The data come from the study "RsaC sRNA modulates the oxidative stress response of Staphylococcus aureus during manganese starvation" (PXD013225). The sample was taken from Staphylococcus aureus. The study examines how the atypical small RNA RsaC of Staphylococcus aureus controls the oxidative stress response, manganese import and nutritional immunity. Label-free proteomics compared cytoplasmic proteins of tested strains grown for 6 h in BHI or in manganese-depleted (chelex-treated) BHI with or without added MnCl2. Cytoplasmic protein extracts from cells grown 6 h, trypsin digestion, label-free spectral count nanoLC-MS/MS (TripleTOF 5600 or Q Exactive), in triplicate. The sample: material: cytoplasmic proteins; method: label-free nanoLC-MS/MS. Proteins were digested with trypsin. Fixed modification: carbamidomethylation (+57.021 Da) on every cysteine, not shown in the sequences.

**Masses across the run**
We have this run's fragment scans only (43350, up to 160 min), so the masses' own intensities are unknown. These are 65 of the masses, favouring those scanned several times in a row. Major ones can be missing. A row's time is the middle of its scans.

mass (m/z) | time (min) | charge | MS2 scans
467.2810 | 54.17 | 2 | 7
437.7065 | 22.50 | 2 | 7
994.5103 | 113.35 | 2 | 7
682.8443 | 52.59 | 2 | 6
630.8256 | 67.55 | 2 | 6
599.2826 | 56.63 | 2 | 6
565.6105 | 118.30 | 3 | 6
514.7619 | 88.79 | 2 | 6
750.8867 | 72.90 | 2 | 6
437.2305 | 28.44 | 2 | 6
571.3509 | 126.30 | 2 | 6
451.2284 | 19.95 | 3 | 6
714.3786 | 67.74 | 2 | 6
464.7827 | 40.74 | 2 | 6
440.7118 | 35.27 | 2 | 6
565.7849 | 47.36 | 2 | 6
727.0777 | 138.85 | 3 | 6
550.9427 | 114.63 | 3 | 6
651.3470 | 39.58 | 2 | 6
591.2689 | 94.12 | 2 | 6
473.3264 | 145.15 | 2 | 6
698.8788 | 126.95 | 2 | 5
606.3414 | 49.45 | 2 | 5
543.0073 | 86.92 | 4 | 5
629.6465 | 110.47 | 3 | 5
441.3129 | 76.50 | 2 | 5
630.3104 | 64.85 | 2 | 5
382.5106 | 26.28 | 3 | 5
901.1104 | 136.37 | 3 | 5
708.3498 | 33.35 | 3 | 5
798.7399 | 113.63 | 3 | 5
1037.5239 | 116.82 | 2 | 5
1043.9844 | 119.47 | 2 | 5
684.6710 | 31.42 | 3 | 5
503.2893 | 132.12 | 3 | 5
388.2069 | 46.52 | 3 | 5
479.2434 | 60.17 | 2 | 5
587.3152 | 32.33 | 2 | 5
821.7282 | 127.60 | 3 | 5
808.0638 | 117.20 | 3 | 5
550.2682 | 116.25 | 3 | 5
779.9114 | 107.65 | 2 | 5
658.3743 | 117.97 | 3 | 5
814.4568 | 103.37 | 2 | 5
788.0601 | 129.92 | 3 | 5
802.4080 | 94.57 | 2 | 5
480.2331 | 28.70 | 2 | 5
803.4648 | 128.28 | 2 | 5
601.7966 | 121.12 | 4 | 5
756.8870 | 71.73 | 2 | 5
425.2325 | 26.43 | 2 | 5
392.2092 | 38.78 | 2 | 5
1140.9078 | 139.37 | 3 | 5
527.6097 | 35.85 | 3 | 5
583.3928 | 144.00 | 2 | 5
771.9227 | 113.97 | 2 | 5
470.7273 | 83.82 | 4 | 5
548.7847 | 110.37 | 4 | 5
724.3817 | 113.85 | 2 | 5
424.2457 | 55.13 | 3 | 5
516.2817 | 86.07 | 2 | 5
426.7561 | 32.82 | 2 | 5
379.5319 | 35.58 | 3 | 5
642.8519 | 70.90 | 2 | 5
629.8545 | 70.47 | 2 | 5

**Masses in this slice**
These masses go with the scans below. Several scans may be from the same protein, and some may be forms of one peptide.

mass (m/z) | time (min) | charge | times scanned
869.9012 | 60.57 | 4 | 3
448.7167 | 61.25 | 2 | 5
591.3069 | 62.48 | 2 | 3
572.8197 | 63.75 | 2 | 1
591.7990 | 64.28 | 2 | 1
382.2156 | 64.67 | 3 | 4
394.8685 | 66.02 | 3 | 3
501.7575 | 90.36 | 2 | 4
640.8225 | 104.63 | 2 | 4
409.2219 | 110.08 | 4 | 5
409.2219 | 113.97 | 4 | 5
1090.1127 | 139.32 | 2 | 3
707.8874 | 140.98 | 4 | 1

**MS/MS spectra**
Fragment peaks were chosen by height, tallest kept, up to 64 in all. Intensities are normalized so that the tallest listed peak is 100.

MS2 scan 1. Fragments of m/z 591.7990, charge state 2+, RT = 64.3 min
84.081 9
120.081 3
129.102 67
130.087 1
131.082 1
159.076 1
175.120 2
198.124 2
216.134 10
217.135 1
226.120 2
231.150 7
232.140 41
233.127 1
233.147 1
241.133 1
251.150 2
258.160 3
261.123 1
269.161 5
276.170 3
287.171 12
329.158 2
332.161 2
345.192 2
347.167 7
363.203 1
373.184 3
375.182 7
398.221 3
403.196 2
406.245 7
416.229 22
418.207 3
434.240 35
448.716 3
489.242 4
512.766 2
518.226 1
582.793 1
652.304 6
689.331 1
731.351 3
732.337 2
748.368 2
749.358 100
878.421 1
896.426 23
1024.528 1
Identified fragments: 749.358 -> y7+ | 232.140 -> y2+ | 434.240 -> b4+ | 896.426 -> y8+ | 416.229 -> b4-H2O+ | 287.171 -> b3+ | 216.134 -> int(SK) | 84.081 -> imm(K-NH3) | 406.245 -> a4+ | 347.167 -> y3+ | 375.182 -> y7++ | 652.304 -> y6+ | 269.161 -> b3-H2O+ | 489.242 -> y5+ | 418.207 -> y4+ | 448.716 -> y8++ | 120.081 -> imm(F) | 276.170 -> int(KF) | 329.158 -> y3-H2O+ | 175.120 -> y1+ | 512.766 -> y9++ | 732.337 -> y7-NH3+ | 345.192 -> int(SKF-H2O) | 198.124 -> int(SK-H2O) | 748.368 -> b7-NH3+ | 332.161 -> int(PYA) | 403.196 -> int(PYAA) | 233.127 -> int(PY-CO) | 159.076 -> b2+ | 582.793 -> parent-H2O++ | 261.123 -> int(PY) | 1024.528 -> y9+ | 518.226 -> int(PYAAN(deam)) | 131.082 -> a2+ | 363.203 -> int(SKF) | 217.135 -> int(SK) 13C
Best hit: ASKFPYAAN(deam)GR (99%)
Source protein: Dihydrolipoyl dehydrogenase (pdhD, P0A0E8)

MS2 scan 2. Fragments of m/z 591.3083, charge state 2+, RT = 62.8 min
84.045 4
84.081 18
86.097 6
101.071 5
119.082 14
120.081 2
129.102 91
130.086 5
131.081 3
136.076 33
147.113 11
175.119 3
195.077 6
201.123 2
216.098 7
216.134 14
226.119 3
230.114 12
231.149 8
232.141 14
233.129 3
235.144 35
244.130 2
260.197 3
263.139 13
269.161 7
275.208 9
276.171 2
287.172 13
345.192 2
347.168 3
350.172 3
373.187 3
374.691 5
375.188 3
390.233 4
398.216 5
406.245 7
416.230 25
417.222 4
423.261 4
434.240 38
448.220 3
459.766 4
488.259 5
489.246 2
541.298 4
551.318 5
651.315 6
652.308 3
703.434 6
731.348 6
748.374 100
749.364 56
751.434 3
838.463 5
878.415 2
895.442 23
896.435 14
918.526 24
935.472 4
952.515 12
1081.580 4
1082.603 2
Relative to scan 1, this peptide measures about 0.98 Da lighter. Recurring here: scan 1's b3+, b4+, y1+ and y2+. Shifted by that mass, divided by the ion's charge: that scan's y4+ to 417.222, y5+ to 488.259, y6+ to 651.315, y7+ to 748.374, y7++ to 374.691.
Identified fragments: 748.374 -> y7+ | 434.240 -> b4+ | 136.076 -> imm(Y) | 416.230 -> b4-H2O+ | 895.442 -> y8+ | 84.081 -> imm(K-NH3) | 232.141 -> y2+ | 287.172 -> b3+ | 406.245 -> a4+ | 269.161 -> b3-H2O+ | 651.315 -> y6+ | 731.348 -> y7-NH3+ | 488.259 -> y5+ | 374.691 -> y7++ | 417.222 -> y4+ | 175.119 -> y1+ | 131.081 -> a2+ | 120.081 -> imm(F) | 878.415 -> y8-NH3+
Best hit: ASKFPYAANGR (99%)
Source protein: Dihydrolipoyl dehydrogenase (pdhD, P0A0E8)

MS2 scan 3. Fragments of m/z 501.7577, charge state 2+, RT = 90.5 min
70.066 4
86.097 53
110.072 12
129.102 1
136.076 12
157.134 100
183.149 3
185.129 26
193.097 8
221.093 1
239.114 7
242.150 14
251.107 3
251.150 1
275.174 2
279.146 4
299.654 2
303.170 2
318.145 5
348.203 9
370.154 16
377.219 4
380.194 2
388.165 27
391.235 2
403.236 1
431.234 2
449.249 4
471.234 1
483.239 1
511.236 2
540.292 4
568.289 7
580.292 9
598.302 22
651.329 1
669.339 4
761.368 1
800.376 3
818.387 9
Identified fragments: 157.134 -> a2+ | 86.097 -> imm(L/I) | 388.165 -> y3+ | 185.129 -> b2+ | 598.302 -> y5+ | 370.154 -> y3-H2O+ | 242.150 -> b3+ | 136.076 -> imm(Y) | 110.072 -> imm(H) | 348.203 -> int(PIH) | 818.387 -> y7+ | 580.292 -> y5-H2O+ | 193.097 -> int(GY-CO) | 239.114 -> int(HT) | 318.145 -> int(GYP) | 70.066 -> imm(P) | 449.249 -> int(PIHT) | 800.376 -> y7-H2O+ | 251.107 -> y2+ | 299.654 -> y5++ | 251.150 -> int(IH) | 761.368 -> y6+ | 221.093 -> int(GY) | 483.239 -> y4-H2O+
Best hit: AIGYPIHTM (99%)
Source protein: Dihydrolipoyl dehydrogenase (pdhD, P0A0E8)

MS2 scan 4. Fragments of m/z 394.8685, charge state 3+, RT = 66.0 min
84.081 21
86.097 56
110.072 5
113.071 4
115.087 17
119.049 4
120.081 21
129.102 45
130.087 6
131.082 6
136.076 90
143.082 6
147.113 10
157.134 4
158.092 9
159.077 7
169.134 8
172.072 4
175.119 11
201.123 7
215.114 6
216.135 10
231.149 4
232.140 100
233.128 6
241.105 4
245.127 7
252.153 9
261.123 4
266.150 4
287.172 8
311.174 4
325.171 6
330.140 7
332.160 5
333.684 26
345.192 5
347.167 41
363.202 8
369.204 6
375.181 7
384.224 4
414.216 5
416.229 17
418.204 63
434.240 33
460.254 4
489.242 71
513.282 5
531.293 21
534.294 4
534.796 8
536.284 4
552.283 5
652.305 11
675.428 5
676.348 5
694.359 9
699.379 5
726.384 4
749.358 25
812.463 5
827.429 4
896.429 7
The same neutral mass as scan 1, at another charge, but 2 min later. Recurring here: scan 1's y2+, y3+, y4+, y5+, y6+, y7+, y7++ and y8+.
Identified fragments: 232.140 -> y2+ | 136.076 -> imm(Y) | 489.242 -> y5+ | 418.204 -> y4+ | 347.167 -> y3+ | 434.240 -> b4+ | 749.358 -> y7+ | 84.081 -> imm(K-NH3) | 120.081 -> imm(F) | 531.293 -> b5+ | 416.229 -> b4-H2O+ | 115.087 -> int(AA-CO) | 175.119 -> y1+ | 652.305 -> y6+ | 216.135 -> int(SK) | 158.092 -> y1-NH3+ | 694.359 -> b6+ | 363.202 -> int(SKF) | 287.172 -> b3+ | 375.181 -> y7++ | 159.077 -> b2+ | 330.140 -> y3-NH3+ | 245.127 -> y5++ | 896.429 -> y8+ | 143.082 -> int(AA) | 131.082 -> a2+ | 215.114 -> y2-NH3+ | 233.128 -> int(PY-CO) | 676.348 -> b6-H2O+ | 513.282 -> b5-H2O+ | 345.192 -> int(SKF-H2O) | 332.160 -> int(PYA) | 261.123 -> int(PY) | 266.150 -> b5++ | 536.284 -> int(KFPY) | 460.254 -> int(SKFP)
Best hit: ASKFPYAAN(deam)GR (99%)
Source protein: Dihydrolipoyl dehydrogenase (pdhD, P0A0E8)

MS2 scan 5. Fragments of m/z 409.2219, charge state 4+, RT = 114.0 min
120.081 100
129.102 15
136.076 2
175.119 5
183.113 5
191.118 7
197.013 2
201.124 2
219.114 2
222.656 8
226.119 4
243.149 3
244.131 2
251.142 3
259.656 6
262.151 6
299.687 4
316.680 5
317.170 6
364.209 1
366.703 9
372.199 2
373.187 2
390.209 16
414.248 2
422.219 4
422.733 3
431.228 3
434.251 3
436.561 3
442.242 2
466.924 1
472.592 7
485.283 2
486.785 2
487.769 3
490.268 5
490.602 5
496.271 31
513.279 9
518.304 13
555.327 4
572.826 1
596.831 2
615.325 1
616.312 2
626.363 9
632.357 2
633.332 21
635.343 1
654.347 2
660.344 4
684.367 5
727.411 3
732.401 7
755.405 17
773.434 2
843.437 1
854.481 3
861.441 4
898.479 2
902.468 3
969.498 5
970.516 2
Identified fragments: 120.081 -> imm(F) | 496.271 -> y13+++ | 633.332 -> y5+ | 390.209 -> y3+ | 518.304 -> y4+ | 366.703 -> y6++ | 732.401 -> y6+ | 472.592 -> y12+++ | 191.118 -> a2+ | 262.151 -> y2+ | 259.656 -> y4++ | 317.170 -> y5++ | 175.119 -> y1+ | 861.441 -> y7+ | 422.219 -> y7-H2O++ | 660.344 -> b6+ | 251.142 -> y4-NH3++ | 431.228 -> y7++ | 902.468 -> b8+ | 487.769 -> y8++ | 434.251 -> y11+++ | 372.199 -> y3-H2O+ | 244.131 -> int(DK) | 442.242 -> int(DRGL) | 373.187 -> y3-NH3+ | 219.114 -> b2+ | 773.434 -> b7+ | 843.437 -> y7-H2O+ | 572.826 -> y10++ | 615.325 -> y5-H2O+
Best hit: FADRGLLEVDKQSR (99%)
Source protein: Dihydrolipoyl dehydrogenase (pdhD, P0A0E8)

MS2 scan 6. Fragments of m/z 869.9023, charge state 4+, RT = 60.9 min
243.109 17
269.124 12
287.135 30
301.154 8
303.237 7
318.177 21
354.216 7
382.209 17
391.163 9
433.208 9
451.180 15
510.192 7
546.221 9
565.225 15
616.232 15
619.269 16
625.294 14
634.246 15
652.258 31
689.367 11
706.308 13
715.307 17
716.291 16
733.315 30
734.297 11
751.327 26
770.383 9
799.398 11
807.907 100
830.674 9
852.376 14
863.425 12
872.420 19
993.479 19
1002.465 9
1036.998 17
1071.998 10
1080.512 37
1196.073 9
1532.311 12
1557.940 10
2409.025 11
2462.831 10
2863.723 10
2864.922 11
Identified fragments: none
Best hit: unassigned

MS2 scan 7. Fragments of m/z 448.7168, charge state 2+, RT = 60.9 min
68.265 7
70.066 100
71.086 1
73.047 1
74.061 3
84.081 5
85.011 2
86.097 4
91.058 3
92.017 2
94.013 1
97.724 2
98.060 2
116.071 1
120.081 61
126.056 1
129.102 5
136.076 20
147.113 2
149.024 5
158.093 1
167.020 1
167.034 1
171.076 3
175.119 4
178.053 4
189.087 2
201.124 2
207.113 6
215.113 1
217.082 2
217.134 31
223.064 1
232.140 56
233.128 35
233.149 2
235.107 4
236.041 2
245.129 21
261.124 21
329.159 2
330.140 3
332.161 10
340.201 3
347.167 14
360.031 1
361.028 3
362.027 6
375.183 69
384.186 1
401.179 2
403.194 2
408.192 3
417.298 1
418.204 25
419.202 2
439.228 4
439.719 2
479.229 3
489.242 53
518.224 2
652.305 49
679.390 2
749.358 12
Relative to scan 1, this peptide measures about 286.16 Da lighter. The peaks in common include that scan's y1+, y2+, y3+, y4+, y5+, y6+, y7+ and y7++.
Identified fragments: 70.066 -> imm(P) | 375.183 -> y7++ | 120.081 -> imm(F) | 232.140 -> y2+ | 489.242 -> y5+ | 652.305 -> y6+ | 233.128 -> int(PY-CO) | 217.134 -> a2+ | 418.204 -> y4+ | 245.129 -> b2+ | 261.124 -> int(PY) | 136.076 -> imm(Y) | 347.167 -> y3+ | 749.358 -> y7+ | 332.161 -> int(PYA) | 207.113 -> int(YA-CO) | 235.107 -> int(YA) | 175.119 -> y1+ | 408.192 -> b3+ | 479.229 -> b4+ | 330.140 -> y3-NH3+ | 403.194 -> int(PYAA) | 518.224 -> int(PYAAN(deam)) | 401.179 -> y4-NH3+ | 329.159 -> y3-H2O+ | 158.093 -> y1-NH3+ | 215.113 -> y2-NH3+
Best hit: FPYAAN(deam)GR (99%)
Source protein: Dihydrolipoyl dehydrogenase (pdhD, P0A0E8)

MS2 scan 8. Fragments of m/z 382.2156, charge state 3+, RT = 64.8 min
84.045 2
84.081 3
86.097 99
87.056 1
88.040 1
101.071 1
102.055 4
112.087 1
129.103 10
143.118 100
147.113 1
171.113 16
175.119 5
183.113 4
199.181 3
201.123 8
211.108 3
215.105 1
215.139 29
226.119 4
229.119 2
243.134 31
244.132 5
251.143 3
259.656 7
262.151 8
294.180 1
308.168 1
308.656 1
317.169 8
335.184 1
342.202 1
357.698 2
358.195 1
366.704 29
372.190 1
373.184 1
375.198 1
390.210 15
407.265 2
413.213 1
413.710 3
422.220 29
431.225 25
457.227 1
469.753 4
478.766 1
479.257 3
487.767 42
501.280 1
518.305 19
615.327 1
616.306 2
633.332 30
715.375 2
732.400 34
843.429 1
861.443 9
Against scan 5, the neutral mass is about 489.23 Da lighter. Recurring here: scan 5's y4++, y5+, y5++, y6+, y6++, y7+, y7++ and y8++. Moved by the same mass: scan 5's b6+ to 171.113 (b2+ here).
Identified fragments: 143.118 -> a2+ | 86.097 -> imm(L/I) | 487.767 -> y8++ | 732.400 -> y6+ | 243.134 -> int(LE) | 633.332 -> y5+ | 422.220 -> y7-H2O++ | 215.139 -> int(LE-CO) | 366.704 -> y6++ | 431.225 -> y7++ | 518.305 -> y4+ | 171.113 -> b2+ | 390.210 -> y3+ | 861.443 -> y7+ | 317.169 -> y5++ | 201.123 -> int(EV-CO) | 262.151 -> y2+ | 259.656 -> y4++ | 175.119 -> y1+ | 244.132 -> int(DK) | 102.055 -> imm(E) | 84.081 -> imm(K-NH3) | 479.257 -> y8-NH3++ | 251.143 -> y4-NH3++ | 211.108 -> int(EV-H2O) | 84.045 -> imm(E-H2O) | 616.306 -> y5-NH3+ | 357.698 -> y6-H2O++ | 715.375 -> y6-NH3+ | 229.119 -> int(EV) | 308.168 -> y5-H2O++ | 843.429 -> y7-H2O+ | 112.087 -> imm(R-NH3) | 373.184 -> y3-NH3+ | 358.195 -> y6-NH3++ | 457.227 -> int(LEVD) | 615.327 -> y5-H2O+ | 342.202 -> int(LEV) | 478.766 -> y8-H2O++ | 308.656 -> y5-NH3++ | 101.071 -> imm(Q) | 501.280 -> y4-NH3+ | 88.040 -> imm(D) | 372.190 -> int(DKQ)
Best hit: GLLEVDKQSR (99%)
Source protein: Dihydrolipoyl dehydrogenase (pdhD, P0A0E8)

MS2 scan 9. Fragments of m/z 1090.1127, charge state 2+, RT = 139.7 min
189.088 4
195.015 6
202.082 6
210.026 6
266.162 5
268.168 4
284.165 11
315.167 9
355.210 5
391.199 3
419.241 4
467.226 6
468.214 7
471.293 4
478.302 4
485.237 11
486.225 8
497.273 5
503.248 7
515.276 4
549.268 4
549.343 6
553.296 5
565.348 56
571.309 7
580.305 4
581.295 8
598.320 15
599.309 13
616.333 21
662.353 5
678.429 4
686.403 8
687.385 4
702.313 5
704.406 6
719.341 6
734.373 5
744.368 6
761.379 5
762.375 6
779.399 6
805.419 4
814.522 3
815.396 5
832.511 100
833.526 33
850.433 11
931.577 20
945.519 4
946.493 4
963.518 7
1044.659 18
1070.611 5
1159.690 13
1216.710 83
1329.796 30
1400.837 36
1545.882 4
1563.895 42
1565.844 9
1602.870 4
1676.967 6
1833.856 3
Identified fragments: 832.511 -> y8+ | 1216.710 -> y12+ | 565.348 -> y5+ | 1563.895 -> y15+ | 1400.837 -> y14+ | 1329.796 -> y13+ | 616.333 -> b6+ | 931.577 -> y9+ | 1044.659 -> y10+ | 598.320 -> b6-H2O+ | 599.309 -> b6-NH3+ | 1159.690 -> y11+ | 485.237 -> b5-H2O+ | 284.165 -> b3-H2O+ | 850.433 -> b8+ | 315.167 -> int(ISN) | 486.225 -> b5-NH3+ | 963.518 -> b9+ | 503.248 -> b5+ | 779.399 -> b7+ | 202.082 -> int(SN) | 1676.967 -> y16+ | 549.343 -> int(PGLPLA) | 762.375 -> b7-NH3+ | 761.379 -> b7-H2O+ | 355.210 -> y3+ | 266.162 -> y2-H2O+ | 678.429 -> y6+ | 946.493 -> b9-NH3+ | 189.088 -> b2+ | 478.302 -> int(PGLPL) | 419.241 -> int(PLAH) | 268.168 -> int(PGL) | 1545.882 -> y15-H2O+ | 391.199 -> int(NIY)
Best hit: TSISNIYAIGDIVPGLPLAHK (99%)
Source protein: Dihydrolipoyl dehydrogenase (pdhD, P0A0E8)

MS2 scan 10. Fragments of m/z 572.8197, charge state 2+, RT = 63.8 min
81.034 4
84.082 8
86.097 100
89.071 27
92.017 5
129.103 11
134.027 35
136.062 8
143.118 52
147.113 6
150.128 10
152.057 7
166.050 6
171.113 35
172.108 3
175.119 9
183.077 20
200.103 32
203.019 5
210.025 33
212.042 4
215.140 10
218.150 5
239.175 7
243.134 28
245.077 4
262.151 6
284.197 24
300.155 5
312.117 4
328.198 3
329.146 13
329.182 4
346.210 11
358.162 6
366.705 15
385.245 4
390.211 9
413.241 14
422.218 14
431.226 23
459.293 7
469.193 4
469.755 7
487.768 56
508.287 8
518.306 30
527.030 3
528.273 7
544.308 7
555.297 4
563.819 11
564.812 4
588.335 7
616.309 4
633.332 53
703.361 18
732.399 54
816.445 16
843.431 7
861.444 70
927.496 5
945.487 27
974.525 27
Same neutral mass as scan 8, at another charge. The peaks in common include that scan's y3+, y4+, y5+, y6+, y6++, y7+, y7++ and y8++.
Identified fragments: 86.097 -> imm(L/I) | 861.444 -> y7+ | 487.768 -> y8++ | 732.399 -> y6+ | 633.332 -> y5+ | 143.118 -> a2+ | 171.113 -> b2+ | 518.306 -> y4+ | 243.134 -> int(LE) | 974.525 -> y8+ | 284.197 -> b3+ | 431.226 -> y7++ | 366.705 -> y6++ | 422.218 -> y7-H2O++ | 413.241 -> b4+ | 563.819 -> parent-H2O++ | 215.140 -> int(LE-CO) | 390.211 -> y3+ | 175.119 -> y1+ | 84.082 -> imm(K-NH3) | 843.431 -> y7-H2O+ | 544.308 -> y9++ | 262.151 -> y2+ | 385.245 -> a4+ | 616.309 -> y5-NH3+
Best hit: GLLEVDKQSR (99%)
Source protein: Dihydrolipoyl dehydrogenase (pdhD, P0A0E8)
Probably mixed in: AQELDELQAK [z=2] - 147.113 -> y1+ | 200.103 -> b2+ | 218.150 -> y2+ | 329.146 -> b3+ | 346.210 -> y3+ | 459.293 -> y4+ | 588.335 -> y5+ | 703.361 -> y6+ | 816.445 -> y7+ | 945.487 -> y8+

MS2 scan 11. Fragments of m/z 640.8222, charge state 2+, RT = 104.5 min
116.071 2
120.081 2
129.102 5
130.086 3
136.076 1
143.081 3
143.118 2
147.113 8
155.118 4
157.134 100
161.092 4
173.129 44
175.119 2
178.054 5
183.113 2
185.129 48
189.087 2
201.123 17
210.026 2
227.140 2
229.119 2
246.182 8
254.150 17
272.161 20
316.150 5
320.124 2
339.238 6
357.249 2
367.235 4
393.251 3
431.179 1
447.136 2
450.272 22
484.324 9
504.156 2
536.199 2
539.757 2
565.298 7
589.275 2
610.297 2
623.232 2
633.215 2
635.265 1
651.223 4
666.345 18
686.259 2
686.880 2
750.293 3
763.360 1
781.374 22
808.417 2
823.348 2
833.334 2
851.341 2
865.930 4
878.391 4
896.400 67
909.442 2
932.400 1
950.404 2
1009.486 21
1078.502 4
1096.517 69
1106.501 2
Identified fragments: 157.134 -> a2+ | 1096.517 -> y10+ | 896.400 -> y8+ | 185.129 -> b2+ | 173.129 -> int(LS-CO) | 450.272 -> y4+ | 781.374 -> y7+ | 1009.486 -> y9+ | 272.161 -> b3+ | 666.345 -> y6+ | 254.150 -> b3-H2O+ | 201.123 -> int(LS) | 246.182 -> y2+ | 147.113 -> y1+ | 565.298 -> y5+ | 129.102 -> y1-H2O+ | 316.150 -> int(SLD) | 1078.502 -> y10-H2O+ | 878.391 -> y8-H2O+ | 367.235 -> b4-H2O+ | 393.251 -> y3+ | 130.086 -> y1-NH3+ | 183.113 -> int(LS-H2O) | 447.136 -> int(DDTN(deam)) | 539.757 -> y10-H2O++ | 320.124 -> int(N(deam)GF) | 229.119 -> int(LD) | 120.081 -> imm(F) | 431.179 -> int(SLDD) | 763.360 -> y7-H2O+
Best hit: ALSLDDTN(deam)GFVK (99%)
Source protein: Dihydrolipoyl dehydrogenase (pdhD, P0A0E8)

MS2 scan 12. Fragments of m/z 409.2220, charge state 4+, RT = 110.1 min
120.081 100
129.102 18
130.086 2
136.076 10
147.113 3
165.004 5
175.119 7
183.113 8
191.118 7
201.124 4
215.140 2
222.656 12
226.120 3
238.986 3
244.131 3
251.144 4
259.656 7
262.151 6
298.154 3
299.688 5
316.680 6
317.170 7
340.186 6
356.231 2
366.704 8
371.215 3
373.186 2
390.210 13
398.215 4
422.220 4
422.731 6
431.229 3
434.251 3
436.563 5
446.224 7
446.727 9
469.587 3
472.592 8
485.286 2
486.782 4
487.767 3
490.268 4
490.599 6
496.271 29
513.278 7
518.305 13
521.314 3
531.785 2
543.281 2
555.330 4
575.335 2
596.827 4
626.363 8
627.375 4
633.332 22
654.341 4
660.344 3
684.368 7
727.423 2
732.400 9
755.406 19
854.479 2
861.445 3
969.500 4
Same precursor as scan 5, but 4 min earlier. Recurring here: scan 5's y6+, y6++, y7+, y7++, y8++, y11+++, y12+++ and y13+++.
Identified fragments: 120.081 -> imm(F) | 496.271 -> y13+++ | 633.332 -> y5+ | 518.305 -> y4+ | 390.210 -> y3+ | 732.400 -> y6+ | 472.592 -> y12+++ | 366.704 -> y6++ | 175.119 -> y1+ | 191.118 -> a2+ | 317.170 -> y5++ | 259.656 -> y4++ | 262.151 -> y2+ | 251.144 -> y4-NH3++ | 422.220 -> y7-H2O++ | 861.445 -> y7+ | 434.251 -> y11+++ | 487.767 -> y8++ | 660.344 -> b6+ | 244.131 -> int(DK) | 431.229 -> y7++ | 373.186 -> y3-NH3+
Best hit: FADRGLLEVDKQSR (99%)
Source protein: Dihydrolipoyl dehydrogenase (pdhD, P0A0E8)

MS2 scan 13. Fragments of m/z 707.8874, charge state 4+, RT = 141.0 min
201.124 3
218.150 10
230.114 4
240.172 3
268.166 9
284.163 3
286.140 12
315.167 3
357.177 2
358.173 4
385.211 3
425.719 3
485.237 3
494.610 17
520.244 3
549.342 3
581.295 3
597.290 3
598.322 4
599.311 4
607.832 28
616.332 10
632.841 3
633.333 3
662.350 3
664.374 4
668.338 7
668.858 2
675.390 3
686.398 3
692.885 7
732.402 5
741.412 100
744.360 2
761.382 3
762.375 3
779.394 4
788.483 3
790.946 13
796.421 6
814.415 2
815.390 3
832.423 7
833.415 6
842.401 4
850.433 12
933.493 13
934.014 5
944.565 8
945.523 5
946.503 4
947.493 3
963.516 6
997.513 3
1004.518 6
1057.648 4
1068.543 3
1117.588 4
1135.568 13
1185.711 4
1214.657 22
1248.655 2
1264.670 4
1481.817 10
Relative to scan 9, the neutral mass is about 649.31 Da heavier. Shared peaks include scan 9's b6+, b7+, b8+ and b9+. Shifted by that mass: scan 9's y3+ to 1004.518 (y9+ here), y5+ to 1214.657 (y11+ here), y8+ to 1481.817 (y14+ here).
Identified fragments: 741.412 -> y14++ | 607.832 -> y11++ | 1214.657 -> y11+ | 494.610 -> y14+++ | 790.946 -> y15++ | 1135.568 -> b11+ | 850.433 -> b8+ | 286.140 -> int(IGD) | 616.332 -> b6+ | 1481.817 -> y14+ | 218.150 -> y2+ | 268.166 -> int(PGL) | 692.885 -> y13++ | 832.423 -> b8-H2O+ | 963.516 -> b9+ | 796.421 -> y7+ | 1004.518 -> y9+ | 732.402 -> y14-H2O++ | 599.311 -> b6-NH3+ | 664.374 -> y12++ | 598.322 -> b6-H2O+ | 779.394 -> b7+ | 201.124 -> y2-NH3+ | 761.382 -> b7-H2O+ | 549.342 -> int(PGLPLA) | 385.211 -> int(GDIV) | 762.375 -> b7-NH3+ | 315.167 -> int(ISN) | 485.237 -> b5-H2O+ | 284.163 -> b3-H2O+ | 597.290 -> y5+ | 357.177 -> int(AIGD) | 1248.655 -> b12+
Best hit: TSISNIYAIGDIVPGLPLAHKASYEAK (99%)
Source protein: Dihydrolipoyl dehydrogenase (pdhD, P0A0E8)

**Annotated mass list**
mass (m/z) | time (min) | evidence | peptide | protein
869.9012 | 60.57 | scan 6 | no label | -
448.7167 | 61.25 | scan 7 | FPYAAN(deam)GR | pdhD
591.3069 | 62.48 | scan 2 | ASKFPYAANGR | pdhD
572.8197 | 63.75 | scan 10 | GLLEVDKQSR | pdhD
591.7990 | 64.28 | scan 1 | ASKFPYAAN(deam)GR | pdhD
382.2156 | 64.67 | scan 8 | GLLEVDKQSR | pdhD
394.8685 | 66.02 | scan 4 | ASKFPYAAN(deam)GR | pdhD
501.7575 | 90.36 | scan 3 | AIGYPIHTM | pdhD
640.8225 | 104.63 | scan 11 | ALSLDDTN(deam)GFVK | pdhD
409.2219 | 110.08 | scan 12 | FADRGLLEVDKQSR | pdhD
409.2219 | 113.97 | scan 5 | FADRGLLEVDKQSR | pdhD
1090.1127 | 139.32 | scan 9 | TSISNIYAIGDIVPGLPLAHK | pdhD
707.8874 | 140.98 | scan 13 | TSISNIYAIGDIVPGLPLAHKASYEAK | pdhD

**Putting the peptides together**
- Scans 1, 2, 3, 4, 5, 7, 8, 9, 10, 11, 12 and 13: 8 peptides of Dihydrolipoyl dehydrogenase (pdhD, P0A0E8). These scans cover residues 290-330, 377-399 and 460-468 of its 468 residues.